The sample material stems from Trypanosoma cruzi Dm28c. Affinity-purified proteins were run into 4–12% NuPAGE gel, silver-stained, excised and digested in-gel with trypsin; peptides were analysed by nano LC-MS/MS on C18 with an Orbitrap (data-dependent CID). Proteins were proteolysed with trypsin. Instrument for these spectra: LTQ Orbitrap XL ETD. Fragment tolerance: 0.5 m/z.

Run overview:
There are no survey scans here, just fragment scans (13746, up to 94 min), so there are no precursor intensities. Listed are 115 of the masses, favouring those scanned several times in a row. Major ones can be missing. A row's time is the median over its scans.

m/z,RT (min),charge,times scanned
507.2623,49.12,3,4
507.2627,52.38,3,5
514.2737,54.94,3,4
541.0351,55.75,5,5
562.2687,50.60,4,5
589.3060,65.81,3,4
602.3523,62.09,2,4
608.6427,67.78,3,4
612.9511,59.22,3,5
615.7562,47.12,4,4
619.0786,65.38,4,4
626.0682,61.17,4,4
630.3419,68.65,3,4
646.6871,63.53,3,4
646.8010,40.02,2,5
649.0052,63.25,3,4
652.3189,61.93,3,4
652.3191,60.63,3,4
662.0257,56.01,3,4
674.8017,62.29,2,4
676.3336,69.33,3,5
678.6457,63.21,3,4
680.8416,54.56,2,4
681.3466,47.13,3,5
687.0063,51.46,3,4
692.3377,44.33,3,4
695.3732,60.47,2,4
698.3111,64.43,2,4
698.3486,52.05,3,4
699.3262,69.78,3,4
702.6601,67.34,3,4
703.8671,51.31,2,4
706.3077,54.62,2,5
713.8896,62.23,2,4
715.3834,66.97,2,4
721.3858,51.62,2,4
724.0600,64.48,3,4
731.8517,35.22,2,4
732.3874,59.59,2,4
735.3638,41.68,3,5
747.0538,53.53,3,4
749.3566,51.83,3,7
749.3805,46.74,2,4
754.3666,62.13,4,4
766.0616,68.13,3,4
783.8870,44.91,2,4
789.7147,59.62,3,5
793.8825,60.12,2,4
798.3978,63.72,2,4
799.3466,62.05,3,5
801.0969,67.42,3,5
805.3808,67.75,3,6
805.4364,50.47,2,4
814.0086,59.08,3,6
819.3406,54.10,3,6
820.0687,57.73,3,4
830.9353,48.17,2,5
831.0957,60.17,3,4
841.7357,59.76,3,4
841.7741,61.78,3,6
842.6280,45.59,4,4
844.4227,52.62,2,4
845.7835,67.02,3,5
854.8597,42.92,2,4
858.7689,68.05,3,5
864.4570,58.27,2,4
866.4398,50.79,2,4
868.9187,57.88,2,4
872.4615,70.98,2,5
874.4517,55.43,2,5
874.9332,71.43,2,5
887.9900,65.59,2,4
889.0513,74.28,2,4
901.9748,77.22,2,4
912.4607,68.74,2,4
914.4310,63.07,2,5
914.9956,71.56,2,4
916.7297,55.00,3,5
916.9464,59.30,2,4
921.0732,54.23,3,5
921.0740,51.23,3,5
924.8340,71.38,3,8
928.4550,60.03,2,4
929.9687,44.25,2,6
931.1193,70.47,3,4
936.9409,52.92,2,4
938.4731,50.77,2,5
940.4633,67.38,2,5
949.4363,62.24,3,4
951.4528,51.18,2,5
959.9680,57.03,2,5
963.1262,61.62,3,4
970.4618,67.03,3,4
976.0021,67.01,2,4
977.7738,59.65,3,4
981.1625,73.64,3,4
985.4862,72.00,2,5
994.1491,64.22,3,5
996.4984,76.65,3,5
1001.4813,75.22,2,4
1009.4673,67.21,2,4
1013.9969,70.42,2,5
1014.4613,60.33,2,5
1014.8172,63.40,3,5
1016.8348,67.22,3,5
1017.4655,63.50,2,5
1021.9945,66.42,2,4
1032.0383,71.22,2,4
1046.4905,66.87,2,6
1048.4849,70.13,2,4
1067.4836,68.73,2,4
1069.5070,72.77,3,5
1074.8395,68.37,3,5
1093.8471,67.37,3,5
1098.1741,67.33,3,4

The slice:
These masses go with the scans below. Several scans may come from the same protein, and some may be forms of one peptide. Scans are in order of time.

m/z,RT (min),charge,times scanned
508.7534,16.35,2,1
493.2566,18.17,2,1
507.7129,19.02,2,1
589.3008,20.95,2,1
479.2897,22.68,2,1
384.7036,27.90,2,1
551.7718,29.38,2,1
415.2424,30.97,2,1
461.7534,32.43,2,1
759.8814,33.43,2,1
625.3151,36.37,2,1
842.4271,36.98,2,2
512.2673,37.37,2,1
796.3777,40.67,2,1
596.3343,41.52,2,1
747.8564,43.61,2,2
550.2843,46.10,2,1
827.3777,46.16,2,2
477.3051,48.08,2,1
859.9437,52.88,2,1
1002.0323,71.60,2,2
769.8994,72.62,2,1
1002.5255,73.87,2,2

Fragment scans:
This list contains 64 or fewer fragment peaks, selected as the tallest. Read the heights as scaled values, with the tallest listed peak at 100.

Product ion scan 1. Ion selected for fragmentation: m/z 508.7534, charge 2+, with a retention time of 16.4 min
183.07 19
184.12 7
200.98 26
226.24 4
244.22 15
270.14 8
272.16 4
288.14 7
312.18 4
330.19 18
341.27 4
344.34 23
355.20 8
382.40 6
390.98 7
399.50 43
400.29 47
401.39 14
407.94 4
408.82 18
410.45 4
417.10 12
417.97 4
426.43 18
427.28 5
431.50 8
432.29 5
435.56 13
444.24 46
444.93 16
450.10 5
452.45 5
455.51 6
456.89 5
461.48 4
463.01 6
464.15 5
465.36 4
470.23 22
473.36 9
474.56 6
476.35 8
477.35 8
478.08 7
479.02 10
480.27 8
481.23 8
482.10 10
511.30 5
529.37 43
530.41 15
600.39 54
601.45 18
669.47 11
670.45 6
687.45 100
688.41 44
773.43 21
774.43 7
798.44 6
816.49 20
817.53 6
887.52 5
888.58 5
Call: (ac)-SAESAERPK
Probability correct: 99%
Source protein: DNA/RNA-binding protein Alba-like domain-containing protein (C4B63_51g844c, A0A2V2V474)
Annotated peaks:
183.07: b2-18
226.24: y2-18
244.22: y2
312.18: b3-18
330.19: b3
344.34: y6^2
382.40: y3-18
400.29: y3
401.39: y3+i
408.82: y7^2
417.10: b4
417.97: b4+i
444.24: y8^2
470.23: b5-18
511.30: y4-18
529.37: y4
530.41: y4+i
600.39: y5
601.45: y5+i
669.47: y6-18
687.45: y6
688.41: y6+i
773.43: b7
774.43: b7+i
798.44: y7-18
816.49: y7
817.53: y7+i
887.52: y8

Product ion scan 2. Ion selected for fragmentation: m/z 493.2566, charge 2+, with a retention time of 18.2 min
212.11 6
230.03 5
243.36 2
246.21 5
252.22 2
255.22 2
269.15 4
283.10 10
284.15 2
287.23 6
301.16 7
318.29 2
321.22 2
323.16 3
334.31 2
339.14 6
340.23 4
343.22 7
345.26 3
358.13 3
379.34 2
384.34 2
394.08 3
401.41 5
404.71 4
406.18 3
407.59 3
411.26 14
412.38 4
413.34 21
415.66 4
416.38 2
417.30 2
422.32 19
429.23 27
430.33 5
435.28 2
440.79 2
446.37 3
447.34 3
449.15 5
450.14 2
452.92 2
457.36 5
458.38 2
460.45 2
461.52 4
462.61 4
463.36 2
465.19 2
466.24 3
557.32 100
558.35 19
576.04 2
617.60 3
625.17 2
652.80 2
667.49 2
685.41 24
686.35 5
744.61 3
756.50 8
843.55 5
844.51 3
Call: AASAQPDVAR
Probability correct: 99%
Source protein: CS domain-containing protein (TCDM_10116, V5BCV7)
Annotated peaks:
212.11: b3-18
246.21: y2
283.10: b4-18
301.16: b4
345.26: y3
411.26: b5-18
412.38: b5-18+i
413.34: y8-18^2
422.32: y8^2
429.23: b5
430.33: b5+i
557.32: y5
558.35: y5+i
685.41: y6
686.35: y6+i
756.50: y7
843.55: y8
844.51: y8+i

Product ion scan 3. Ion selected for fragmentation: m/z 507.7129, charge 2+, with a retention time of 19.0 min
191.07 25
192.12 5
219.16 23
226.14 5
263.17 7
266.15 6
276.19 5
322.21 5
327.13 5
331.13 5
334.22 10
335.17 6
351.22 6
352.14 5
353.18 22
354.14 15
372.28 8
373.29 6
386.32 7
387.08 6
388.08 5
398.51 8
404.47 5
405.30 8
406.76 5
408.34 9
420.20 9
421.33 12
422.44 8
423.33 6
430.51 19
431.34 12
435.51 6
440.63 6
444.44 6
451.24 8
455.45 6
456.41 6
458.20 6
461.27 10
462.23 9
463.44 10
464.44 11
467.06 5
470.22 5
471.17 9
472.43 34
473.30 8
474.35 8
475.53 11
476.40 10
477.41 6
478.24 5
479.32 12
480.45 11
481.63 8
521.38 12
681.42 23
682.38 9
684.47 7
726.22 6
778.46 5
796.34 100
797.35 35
Call: AFDC(cam)SESAK
Probability correct: 99%
Source protein: Mitochondrial RNA binding complex 1 subunit (TCDM_03925, V5BHU4)
Annotated peaks:
219.16: b2
334.22: b3
472.43: y8^2
521.38: y5
681.42: y6
682.38: y6+i
778.46: y7-18
796.34: y7

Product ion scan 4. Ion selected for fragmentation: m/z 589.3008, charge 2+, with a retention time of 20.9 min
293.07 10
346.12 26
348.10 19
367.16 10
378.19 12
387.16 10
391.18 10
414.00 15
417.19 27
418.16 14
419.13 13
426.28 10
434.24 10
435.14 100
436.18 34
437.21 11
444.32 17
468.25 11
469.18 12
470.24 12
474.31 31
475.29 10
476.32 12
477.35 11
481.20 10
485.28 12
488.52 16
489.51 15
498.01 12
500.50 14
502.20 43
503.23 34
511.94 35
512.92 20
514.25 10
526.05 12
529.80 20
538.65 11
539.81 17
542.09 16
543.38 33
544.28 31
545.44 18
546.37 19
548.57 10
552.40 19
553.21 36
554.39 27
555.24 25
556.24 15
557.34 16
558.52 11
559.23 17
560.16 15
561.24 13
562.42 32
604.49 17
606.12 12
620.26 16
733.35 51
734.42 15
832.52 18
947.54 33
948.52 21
Call: no reliable match

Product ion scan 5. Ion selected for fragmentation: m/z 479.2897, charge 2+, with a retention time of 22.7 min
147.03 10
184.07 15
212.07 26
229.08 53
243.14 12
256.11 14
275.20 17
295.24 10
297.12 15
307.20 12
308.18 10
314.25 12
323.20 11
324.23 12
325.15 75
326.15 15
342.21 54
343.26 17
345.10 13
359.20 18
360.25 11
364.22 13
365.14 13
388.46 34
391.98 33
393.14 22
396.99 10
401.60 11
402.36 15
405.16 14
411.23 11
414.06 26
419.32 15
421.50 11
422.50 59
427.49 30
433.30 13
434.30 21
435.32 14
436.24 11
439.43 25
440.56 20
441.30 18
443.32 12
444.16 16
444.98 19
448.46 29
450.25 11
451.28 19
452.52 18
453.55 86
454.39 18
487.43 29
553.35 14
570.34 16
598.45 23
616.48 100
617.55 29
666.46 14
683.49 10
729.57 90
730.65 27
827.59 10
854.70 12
Call: NNLEVLKK
Probability correct: 99%
Source protein: 60S ribosomal protein L13a (TCDM_07328, V5BAB2)
Annotated peaks:
147.03: y1
212.07: b2-17
229.08: b2
275.20: y2
314.25: a3
324.23: b3-18
325.15: b3-17
342.21: b3
388.46: y3
422.50: y7^2
487.43: y4
553.35: b5-17
570.34: b5
598.45: y5-18
616.48: y5
617.55: y5+i
666.46: b6-17
683.49: b6
729.57: y6
730.65: y6+i

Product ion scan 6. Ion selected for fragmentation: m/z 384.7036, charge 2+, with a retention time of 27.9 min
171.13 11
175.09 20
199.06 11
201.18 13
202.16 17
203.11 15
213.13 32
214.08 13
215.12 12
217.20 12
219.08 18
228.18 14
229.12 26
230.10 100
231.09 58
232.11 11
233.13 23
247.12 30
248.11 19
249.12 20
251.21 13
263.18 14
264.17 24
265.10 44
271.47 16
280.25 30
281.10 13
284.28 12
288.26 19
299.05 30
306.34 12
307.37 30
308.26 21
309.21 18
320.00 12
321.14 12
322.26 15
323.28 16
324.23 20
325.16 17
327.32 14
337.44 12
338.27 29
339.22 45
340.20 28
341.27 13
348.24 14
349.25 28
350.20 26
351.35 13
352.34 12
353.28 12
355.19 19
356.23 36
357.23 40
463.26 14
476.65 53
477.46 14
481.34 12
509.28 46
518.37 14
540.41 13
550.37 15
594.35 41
Call: no confident match

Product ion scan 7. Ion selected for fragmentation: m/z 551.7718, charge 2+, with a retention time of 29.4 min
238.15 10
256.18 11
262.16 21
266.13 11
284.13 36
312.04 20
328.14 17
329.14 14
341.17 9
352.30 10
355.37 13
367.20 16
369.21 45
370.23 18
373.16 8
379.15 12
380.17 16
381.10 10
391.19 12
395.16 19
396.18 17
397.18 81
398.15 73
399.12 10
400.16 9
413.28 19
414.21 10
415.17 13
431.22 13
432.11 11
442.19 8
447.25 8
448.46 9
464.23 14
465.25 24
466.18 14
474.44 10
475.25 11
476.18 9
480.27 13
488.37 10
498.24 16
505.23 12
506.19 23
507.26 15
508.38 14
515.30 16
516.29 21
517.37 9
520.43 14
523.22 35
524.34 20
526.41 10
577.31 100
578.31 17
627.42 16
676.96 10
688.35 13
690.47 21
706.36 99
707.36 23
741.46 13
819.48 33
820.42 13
Call: (ac)-QLLEGEESR
Probability correct: 80%
Annotated peaks:
256.18: a2
262.16: y2
266.13: b2-18
284.13: b2
369.21: a3
380.17: b3-17
391.19: y3
397.18: b3
526.41: b4
577.31: y5
578.31: y5+i
688.35: y6-18
706.36: y6
707.36: y6+i
819.48: y7
820.42: y7+i

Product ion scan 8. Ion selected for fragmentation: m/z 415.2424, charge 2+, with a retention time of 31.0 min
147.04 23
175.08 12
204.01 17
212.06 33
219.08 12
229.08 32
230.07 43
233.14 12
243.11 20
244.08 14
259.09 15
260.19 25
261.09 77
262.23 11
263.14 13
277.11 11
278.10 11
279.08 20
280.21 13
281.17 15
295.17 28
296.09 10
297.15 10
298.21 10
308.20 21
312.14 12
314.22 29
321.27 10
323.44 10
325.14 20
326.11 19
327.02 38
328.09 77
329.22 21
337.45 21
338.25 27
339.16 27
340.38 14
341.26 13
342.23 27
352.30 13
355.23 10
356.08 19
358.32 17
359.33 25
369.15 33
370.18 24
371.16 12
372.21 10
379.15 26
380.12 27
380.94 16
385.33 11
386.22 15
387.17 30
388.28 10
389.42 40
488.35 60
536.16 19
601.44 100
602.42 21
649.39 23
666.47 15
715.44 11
Compared with scan 5, this peptide measures about 128.09 Da lighter. Shared peaks include that scan's b2 and b3. Moved by the same mass: that scan's y3 to 260.19 (y2 here), y4 to 359.33 (y3 here), y5 to 488.35 (y4 here), y6 to 601.44 (y5 here).
Call: NNLEVLK
Probability correct: 99%
Source protein: 60S ribosomal protein L13a (TCDM_07328, V5BAB2)
Annotated peaks:
212.06: b2-17
229.08: b2
260.19: y2
314.22: a3
325.14: b3-17
342.23: b3
359.33: y3
488.35: y4
601.44: y5
602.42: y5+i
715.44: y6

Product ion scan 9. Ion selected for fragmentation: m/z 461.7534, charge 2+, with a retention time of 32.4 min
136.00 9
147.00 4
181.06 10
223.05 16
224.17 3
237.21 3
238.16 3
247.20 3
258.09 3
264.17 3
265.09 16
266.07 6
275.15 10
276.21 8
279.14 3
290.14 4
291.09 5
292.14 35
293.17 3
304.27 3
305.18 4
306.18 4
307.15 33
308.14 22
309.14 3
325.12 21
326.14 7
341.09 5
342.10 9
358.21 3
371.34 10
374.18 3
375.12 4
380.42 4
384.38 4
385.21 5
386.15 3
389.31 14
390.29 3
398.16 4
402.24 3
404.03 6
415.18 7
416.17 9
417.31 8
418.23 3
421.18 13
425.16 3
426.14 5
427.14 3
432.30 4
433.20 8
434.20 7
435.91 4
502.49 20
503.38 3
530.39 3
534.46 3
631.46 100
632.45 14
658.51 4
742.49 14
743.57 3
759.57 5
Call: YQELLTR
Probability correct: 98%
Source protein: Glutamate dehydrogenase (TCDM_03103, V5B4M0)
Annotated peaks:
264.17: a2
275.15: b2-17
276.21: y2
292.14: b2
307.15: y5-18^2
371.34: y3-18 or y6-18^2
389.31: y3
390.29: y3+i
421.18: b3
502.49: y4
503.38: y4+i
631.46: y5
632.45: y5+i
742.49: y6-17
743.57: y6-17+i
759.57: y6

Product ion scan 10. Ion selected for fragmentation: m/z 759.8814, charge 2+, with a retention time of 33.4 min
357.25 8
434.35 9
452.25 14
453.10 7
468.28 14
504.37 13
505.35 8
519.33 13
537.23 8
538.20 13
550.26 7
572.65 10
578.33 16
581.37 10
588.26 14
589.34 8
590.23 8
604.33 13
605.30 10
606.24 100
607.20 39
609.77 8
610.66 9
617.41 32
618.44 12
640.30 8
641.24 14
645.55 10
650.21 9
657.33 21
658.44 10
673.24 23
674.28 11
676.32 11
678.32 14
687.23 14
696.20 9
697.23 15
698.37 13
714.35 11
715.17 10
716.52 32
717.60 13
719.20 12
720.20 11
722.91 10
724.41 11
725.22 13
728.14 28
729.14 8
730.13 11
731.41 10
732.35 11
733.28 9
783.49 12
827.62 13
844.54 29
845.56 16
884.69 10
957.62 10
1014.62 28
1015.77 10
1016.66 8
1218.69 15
Call: AGTAGM(ox)GLQVNENIK
Probability correct: 99%
Source protein: RNA helicase (TCDM_06371, V5BL56)
Annotated peaks:
357.25: y3-17
581.37: y10^2
609.77: y11^2
617.41: y5
618.44: y5+i
645.55: y12^2
657.33: b8-18
658.44: b8-18+i
716.52: y6
717.60: y6+i
724.41: y14^2
844.54: y7
845.56: y7+i
957.62: y8
1014.62: y9
1015.77: y9+i
1218.69: y11

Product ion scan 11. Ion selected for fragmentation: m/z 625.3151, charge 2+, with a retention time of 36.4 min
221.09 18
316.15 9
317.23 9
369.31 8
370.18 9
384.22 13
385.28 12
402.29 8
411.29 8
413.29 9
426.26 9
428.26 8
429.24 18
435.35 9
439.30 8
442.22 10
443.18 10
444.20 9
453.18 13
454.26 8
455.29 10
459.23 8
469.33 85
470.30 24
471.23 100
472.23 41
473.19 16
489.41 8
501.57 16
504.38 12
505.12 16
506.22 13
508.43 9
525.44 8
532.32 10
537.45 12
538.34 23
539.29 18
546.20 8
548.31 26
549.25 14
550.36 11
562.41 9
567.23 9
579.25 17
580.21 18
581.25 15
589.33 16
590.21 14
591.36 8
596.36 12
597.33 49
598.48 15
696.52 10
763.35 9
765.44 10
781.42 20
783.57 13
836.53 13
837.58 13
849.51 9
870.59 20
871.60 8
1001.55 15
Call: TFMSSVQPPQK
Probability correct: 99%
Source protein: Mitochondrial RNA binding complex 1 subunit (TCDM_03925, V5BHU4)
Annotated peaks:
221.09: a2
439.30: a4
469.33: y4
470.30: y4+i
597.33: y5
598.48: y5+i
696.52: y6
763.35: b7-18
765.44: y7-18
781.42: b7
783.57: y7
870.59: y8
871.60: y8+i
1001.55: y9

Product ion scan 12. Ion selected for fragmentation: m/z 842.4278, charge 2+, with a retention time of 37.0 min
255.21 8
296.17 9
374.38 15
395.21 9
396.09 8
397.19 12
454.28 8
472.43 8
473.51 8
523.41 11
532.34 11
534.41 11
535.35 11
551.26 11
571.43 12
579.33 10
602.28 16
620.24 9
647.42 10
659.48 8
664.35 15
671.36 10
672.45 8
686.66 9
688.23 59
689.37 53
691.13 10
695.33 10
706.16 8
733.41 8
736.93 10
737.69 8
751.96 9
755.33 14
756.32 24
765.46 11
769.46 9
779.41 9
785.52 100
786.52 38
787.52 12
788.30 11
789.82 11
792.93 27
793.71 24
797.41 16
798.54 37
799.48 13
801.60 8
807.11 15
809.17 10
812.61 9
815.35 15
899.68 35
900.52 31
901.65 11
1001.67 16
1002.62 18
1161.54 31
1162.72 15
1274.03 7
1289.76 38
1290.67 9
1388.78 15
Call: VPVVQC(cam)TDPTNVAQR
Probability correct: 99%
Source protein: Serine/threonine-protein phosphatase (TCDM_07271, V5BAC7)
Annotated peaks:
296.17: b3
374.38: y3
395.21: b4
523.41: b5
688.23: y6
785.52: y7
786.52: y7+i
792.93: y14^2
899.68: b8
900.52: y8
901.65: y8+i
1001.67: y9
1161.54: y10
1162.72: y10+i
1289.76: y11
1290.67: y11+i
1388.78: y12

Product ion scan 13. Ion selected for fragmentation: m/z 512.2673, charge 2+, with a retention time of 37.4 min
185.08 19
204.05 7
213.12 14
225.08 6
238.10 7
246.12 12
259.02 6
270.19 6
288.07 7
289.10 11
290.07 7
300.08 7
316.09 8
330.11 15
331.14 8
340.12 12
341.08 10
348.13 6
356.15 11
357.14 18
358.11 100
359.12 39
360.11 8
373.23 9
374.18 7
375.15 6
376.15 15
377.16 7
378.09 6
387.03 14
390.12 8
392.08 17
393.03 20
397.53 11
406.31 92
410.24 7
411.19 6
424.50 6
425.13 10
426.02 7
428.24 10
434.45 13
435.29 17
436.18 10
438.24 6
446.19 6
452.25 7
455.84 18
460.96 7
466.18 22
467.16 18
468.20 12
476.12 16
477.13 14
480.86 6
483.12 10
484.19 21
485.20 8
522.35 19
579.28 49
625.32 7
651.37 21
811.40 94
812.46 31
Call: LVC(cam)EYLAR
Probability correct: 99%
Source protein: Saccharopine dehydrogenase NADP binding domain-containing protein (C4B63_6g532, A0A2V2VVZ1)
Annotated peaks:
213.12: b2
246.12: y2
373.23: b3
406.31: y6^2
455.84: y7^2
484.19: b4-18
485.20: b4-18+i
522.35: y4
651.37: y5
811.40: y6
812.46: y6+i

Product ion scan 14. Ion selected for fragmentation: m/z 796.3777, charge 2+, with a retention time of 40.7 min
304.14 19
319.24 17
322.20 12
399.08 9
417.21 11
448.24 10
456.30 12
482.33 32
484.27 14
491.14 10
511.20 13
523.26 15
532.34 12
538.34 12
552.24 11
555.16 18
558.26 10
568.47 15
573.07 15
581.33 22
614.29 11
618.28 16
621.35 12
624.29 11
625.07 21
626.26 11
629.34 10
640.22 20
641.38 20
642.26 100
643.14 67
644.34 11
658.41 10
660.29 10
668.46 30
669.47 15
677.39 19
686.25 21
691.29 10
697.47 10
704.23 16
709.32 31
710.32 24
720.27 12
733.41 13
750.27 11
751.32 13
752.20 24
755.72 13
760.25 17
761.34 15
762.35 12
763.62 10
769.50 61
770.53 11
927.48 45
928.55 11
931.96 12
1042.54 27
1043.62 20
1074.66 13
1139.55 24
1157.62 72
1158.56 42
Call: GYTIDDGTTSVYTAK
Probability correct: 99%
Source protein: Glutamate dehydrogenase (TCDM_03103, V5B4M0)
Annotated peaks:
304.14: b3-18
319.24: y3
322.20: b3
417.21: b4-18
482.33: y4
532.34: b5-18
581.33: y5
668.46: y6
669.47: y6+i
769.50: y7
770.53: y7+i
927.48: y9
928.55: y9+i
1042.54: y10
1043.62: y10+i
1139.55: y11-18
1157.62: y11
1158.56: y11+i

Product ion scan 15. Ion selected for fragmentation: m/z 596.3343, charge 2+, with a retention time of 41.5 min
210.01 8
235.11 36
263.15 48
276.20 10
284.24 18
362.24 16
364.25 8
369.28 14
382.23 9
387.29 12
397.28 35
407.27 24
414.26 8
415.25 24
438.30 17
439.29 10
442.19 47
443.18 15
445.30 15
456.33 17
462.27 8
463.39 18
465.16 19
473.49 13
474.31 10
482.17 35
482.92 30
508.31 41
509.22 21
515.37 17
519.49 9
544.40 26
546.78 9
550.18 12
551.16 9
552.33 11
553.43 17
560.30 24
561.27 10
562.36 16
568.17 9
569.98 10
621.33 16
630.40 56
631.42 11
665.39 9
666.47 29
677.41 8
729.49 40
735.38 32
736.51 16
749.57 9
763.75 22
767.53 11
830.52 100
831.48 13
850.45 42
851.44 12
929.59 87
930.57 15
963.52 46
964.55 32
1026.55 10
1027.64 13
Call: VYVTVDPTAVK
Probability correct: 99%
Source protein: Mitochondrial RNA binding complex 1 subunit (TCDM_03925, V5BHU4)
Annotated peaks:
235.11: a2
263.15: b2
362.24: b3
445.30: b4-18
463.39: b4
515.37: y5
544.40: b5-18
562.36: b5
630.40: y6
631.42: y6+i
677.41: b6
729.49: y7
830.52: y8
831.48: y8+i
929.59: y9
930.57: y9+i
1027.64: b10-18

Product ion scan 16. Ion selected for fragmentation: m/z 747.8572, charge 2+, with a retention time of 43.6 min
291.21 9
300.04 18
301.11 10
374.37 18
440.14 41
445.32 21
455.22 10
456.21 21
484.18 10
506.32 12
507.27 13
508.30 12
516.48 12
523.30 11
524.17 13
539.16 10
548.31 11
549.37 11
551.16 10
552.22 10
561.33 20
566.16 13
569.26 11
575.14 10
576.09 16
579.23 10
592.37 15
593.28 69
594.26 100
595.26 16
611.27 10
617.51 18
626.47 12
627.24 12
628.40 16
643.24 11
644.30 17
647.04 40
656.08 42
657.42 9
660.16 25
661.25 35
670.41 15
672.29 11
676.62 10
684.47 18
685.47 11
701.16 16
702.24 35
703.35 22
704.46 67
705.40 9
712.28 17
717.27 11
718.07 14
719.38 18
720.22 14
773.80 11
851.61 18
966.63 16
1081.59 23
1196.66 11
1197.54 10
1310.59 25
Call: ALNDDDFSTAANLK
Probability correct: 99%
Source protein: CS domain-containing protein (TCDM_10116, V5BCV7)
Annotated peaks:
374.37: y3
445.32: y4
516.48: y5
617.51: y6
644.30: b6
647.04: y12-18^2
656.08: y12^2
704.46: y7
705.40: y7+i
851.61: y8
966.63: y9
1081.59: y10
1196.66: y11
1197.54: y11+i
1310.59: y12

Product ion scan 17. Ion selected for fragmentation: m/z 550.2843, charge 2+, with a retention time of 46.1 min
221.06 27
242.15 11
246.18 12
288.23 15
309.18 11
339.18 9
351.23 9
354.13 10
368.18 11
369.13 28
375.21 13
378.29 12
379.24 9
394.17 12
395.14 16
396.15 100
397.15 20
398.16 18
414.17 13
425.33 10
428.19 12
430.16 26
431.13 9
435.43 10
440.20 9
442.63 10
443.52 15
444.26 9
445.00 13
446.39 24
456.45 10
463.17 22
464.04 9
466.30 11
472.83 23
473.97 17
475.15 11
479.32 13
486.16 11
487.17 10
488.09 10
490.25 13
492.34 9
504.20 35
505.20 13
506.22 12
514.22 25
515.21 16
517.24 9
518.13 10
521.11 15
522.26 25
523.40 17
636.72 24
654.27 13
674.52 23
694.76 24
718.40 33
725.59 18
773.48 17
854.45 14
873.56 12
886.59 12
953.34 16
Call: (pyro)-QGLGSEVAEVK
Probability correct: 90%
Source protein: a variant or close relative of Saccharopine dehydrogenase NADP binding domain-containing protein (C4B63_6g532, A0A2V2VVZ1)
Annotated peaks:
246.18: y2
339.18: b4
375.21: y3
446.39: y4
654.27: b7
674.52: y6
725.59: b8
854.45: b9

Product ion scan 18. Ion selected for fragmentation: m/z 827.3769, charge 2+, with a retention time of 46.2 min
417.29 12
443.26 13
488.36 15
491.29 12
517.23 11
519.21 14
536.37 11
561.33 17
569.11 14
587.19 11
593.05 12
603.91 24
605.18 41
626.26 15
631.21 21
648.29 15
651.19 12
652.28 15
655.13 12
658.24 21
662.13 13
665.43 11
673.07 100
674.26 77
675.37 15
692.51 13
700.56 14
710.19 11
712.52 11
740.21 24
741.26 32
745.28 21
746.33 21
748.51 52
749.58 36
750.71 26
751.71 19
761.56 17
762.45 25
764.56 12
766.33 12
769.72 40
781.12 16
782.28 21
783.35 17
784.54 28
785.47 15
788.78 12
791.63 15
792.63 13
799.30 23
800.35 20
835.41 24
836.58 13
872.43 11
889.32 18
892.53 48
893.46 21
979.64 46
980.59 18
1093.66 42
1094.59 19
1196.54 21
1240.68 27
Call: DPSNFNSGSPYAELR
Probability correct: 99%
Source protein: Mitochondrial RNA binding complex 1 subunit (TCDM_03925, V5BHU4)
Annotated peaks:
417.29: y3
488.36: y4
561.33: b5
675.37: b6
748.51: y6
762.45: b7
835.41: y7
836.58: y7+i
892.53: y8
893.46: y8+i
979.64: y9
980.59: y9+i
1093.66: y10
1094.59: y10+i
1240.68: y11

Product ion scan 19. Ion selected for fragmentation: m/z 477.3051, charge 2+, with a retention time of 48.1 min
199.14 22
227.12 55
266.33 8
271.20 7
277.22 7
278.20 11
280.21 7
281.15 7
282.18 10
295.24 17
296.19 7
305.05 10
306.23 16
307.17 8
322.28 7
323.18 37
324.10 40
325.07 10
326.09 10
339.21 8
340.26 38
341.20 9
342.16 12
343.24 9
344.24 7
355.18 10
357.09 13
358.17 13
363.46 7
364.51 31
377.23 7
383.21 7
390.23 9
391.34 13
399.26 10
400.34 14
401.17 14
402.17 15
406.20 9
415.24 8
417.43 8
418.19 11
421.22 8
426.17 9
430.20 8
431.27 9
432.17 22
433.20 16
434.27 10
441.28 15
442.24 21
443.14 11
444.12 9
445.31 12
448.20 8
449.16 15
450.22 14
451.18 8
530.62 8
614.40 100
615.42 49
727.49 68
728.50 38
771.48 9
Call: no reliable match

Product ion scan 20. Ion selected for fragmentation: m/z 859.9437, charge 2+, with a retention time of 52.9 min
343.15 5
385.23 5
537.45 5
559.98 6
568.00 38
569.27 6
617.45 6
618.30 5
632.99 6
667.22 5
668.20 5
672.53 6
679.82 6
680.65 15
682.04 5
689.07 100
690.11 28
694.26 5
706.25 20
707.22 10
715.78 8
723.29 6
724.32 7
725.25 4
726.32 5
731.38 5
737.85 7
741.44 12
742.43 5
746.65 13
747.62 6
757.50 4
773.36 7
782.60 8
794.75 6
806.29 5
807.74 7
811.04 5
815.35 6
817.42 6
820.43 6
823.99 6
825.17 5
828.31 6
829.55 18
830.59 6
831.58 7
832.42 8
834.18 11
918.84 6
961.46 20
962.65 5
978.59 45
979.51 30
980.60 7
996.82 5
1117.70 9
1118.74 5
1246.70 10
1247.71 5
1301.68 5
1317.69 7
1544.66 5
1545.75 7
Call: no confident match

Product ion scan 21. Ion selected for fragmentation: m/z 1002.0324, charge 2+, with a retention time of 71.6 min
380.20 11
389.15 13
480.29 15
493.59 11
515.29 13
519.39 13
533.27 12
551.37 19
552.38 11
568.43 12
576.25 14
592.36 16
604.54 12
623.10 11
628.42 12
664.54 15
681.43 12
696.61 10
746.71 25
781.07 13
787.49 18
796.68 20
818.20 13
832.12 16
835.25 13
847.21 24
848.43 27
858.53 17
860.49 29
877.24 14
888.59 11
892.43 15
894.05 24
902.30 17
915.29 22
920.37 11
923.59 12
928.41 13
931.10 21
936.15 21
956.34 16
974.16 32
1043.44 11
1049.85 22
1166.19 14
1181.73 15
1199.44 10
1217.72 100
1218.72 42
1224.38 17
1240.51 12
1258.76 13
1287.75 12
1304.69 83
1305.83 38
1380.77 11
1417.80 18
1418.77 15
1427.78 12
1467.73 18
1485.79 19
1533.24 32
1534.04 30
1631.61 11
Call: SINGVDISPFINNLPFQK
Probability correct: 99%
Source protein: Mitochondrial RNA binding complex 1 subunit (TCDM_03925, V5BHU4)
Annotated peaks:
519.39: y4
681.43: b7-18
860.49: y7
902.30: y16^2
1217.72: y10
1218.72: y10+i
1287.75: y11-17
1304.69: y11
1305.83: y11+i
1417.80: y12
1418.77: y12+i
1467.73: b14-17

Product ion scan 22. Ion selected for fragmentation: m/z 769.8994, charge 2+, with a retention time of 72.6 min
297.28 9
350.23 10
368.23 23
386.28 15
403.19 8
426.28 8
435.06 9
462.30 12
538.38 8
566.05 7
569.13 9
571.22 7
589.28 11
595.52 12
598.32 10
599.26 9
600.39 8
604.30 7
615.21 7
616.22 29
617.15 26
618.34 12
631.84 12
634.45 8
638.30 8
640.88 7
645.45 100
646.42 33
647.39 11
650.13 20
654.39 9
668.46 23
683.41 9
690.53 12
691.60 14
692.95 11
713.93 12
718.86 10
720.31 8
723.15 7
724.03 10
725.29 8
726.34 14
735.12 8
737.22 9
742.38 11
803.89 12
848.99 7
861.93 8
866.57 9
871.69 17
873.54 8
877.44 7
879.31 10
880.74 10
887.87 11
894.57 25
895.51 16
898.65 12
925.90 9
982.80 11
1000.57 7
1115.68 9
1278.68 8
Call: IFYDELLPIMER
Probability correct: 99%
Source protein: Mitochondrial RNA binding complex 1 subunit (TCDM_03925, V5BHU4)
Annotated peaks:
435.06: y3
645.45: y5
646.42: y5+i
668.46: b5
871.69: y7
894.57: b7
895.51: b7+i
1000.57: y8
1115.68: y9
1278.68: y10

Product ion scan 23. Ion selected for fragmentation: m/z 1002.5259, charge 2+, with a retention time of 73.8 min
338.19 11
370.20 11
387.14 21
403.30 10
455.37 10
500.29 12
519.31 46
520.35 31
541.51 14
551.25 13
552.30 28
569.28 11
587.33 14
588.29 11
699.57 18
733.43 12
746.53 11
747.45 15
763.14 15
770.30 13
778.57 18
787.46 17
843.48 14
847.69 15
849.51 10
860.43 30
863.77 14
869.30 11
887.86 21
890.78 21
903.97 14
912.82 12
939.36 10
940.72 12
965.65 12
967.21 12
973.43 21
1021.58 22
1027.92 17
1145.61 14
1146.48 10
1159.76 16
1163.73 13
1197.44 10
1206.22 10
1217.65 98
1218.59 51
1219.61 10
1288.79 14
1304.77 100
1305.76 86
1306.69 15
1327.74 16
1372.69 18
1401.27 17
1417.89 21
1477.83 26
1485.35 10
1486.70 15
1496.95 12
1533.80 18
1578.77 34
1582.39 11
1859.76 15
Compared with scan 21, the neutral mass is about 0.99 Da heavier. Recurring here: that scan's y4, y7, y10, y11 and y12.
Call: SIN(deam)GVDISPFINNLPFQK
Probability correct: 85%
Source protein: Mitochondrial RNA binding complex 1 subunit (TCDM_03925, V5BHU4)
Annotated peaks:
455.37: b5-17
519.31: y4
569.28: b6-18
587.33: b6
746.53: y6
770.30: b8-17
787.46: b8
843.48: y7-17
860.43: y7
973.43: y8
1217.65: y10
1218.59: y10+i
1304.77: y11
1305.76: y11+i
1372.69: b13
1417.89: y12

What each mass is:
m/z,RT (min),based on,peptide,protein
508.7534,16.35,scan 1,(ac)-SAESAERPK,DNA/RNA-binding protein Alba-like domain-containing protein (A0A2V2V474)
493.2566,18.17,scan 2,AASAQPDVAR,CS domain-containing protein (V5BCV7)
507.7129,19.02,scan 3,AFDC(cam)SESAK,Mitochondrial RNA binding complex 1 subunit (V5BHU4)
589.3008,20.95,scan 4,unknown,-
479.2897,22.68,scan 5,NNLEVLKK,60S ribosomal protein L13a (V5BAB2)
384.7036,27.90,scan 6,unknown,-
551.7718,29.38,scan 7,(ac)-QLLEGEESR (uncertain),-
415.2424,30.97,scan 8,NNLEVLK,60S ribosomal protein L13a (V5BAB2)
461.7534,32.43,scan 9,YQELLTR,Glutamate dehydrogenase (V5B4M0)
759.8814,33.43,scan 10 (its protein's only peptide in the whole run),AGTAGM(ox)GLQVNENIK,RNA helicase (V5BL56) (rests on one peptide)
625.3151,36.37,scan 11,TFMSSVQPPQK,Mitochondrial RNA binding complex 1 subunit (V5BHU4)
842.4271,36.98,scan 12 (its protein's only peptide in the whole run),VPVVQC(cam)TDPTNVAQR,Serine/threonine-protein phosphatase (V5BAC7) (rests on one peptide)
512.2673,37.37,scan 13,LVC(cam)EYLAR,Saccharopine dehydrogenase NADP binding domain-containing protein (A0A2V2VVZ1)
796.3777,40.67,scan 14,GYTIDDGTTSVYTAK,Glutamate dehydrogenase (V5B4M0)
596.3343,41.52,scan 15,VYVTVDPTAVK,Mitochondrial RNA binding complex 1 subunit (V5BHU4)
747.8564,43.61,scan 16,ALNDDDFSTAANLK,CS domain-containing protein (V5BCV7)
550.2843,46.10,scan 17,(pyro)-QGLGSEVAEVK,a variant or close relative of Saccharopine dehydrogenase NADP binding domain-containing protein (A0A2V2VVZ1)
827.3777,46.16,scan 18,DPSNFNSGSPYAELR,Mitochondrial RNA binding complex 1 subunit (V5BHU4)
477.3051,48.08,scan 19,unknown,-
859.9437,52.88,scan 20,unknown,-
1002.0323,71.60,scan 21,SINGVDISPFINNLPFQK,Mitochondrial RNA binding complex 1 subunit (V5BHU4)
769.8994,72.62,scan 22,IFYDELLPIMER,Mitochondrial RNA binding complex 1 subunit (V5BHU4)
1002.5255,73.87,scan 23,SIN(deam)GVDISPFINNLPFQK,Mitochondrial RNA binding complex 1 subunit (V5BHU4)

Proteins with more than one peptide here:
- Scans 2 and 16: 2 peptides of CS domain-containing protein (TCDM_10116, V5BCV7). These scans cover residues 343-356 and 466-475 of its 618 residues.
- Scans 3, 11, 15, 18, 21, 22 and 23: 6 peptides of Mitochondrial RNA binding complex 1 subunit (TCDM_03925, V5BHU4). These scans cover residues 37-51, 203-214, 334-344, 352-369, 472-480 and 485-495 of its 662 residues.
- Scans 5 and 8: 2 peptides of 60S ribosomal protein L13a (TCDM_07328, V5BAB2). These scans cover residues 271-278 of its 282 residues.
- Scans 9 and 14: 2 peptides of Glutamate dehydrogenase (TCDM_03103, V5B4M0). These scans cover residues 142-156 and 192-198 of its 1000 residues.
- Scans 13 and 17: 2 peptides of Saccharopine dehydrogenase NADP binding domain-containing protein (C4B63_6g532, A0A2V2VVZ1) or of its close relatives.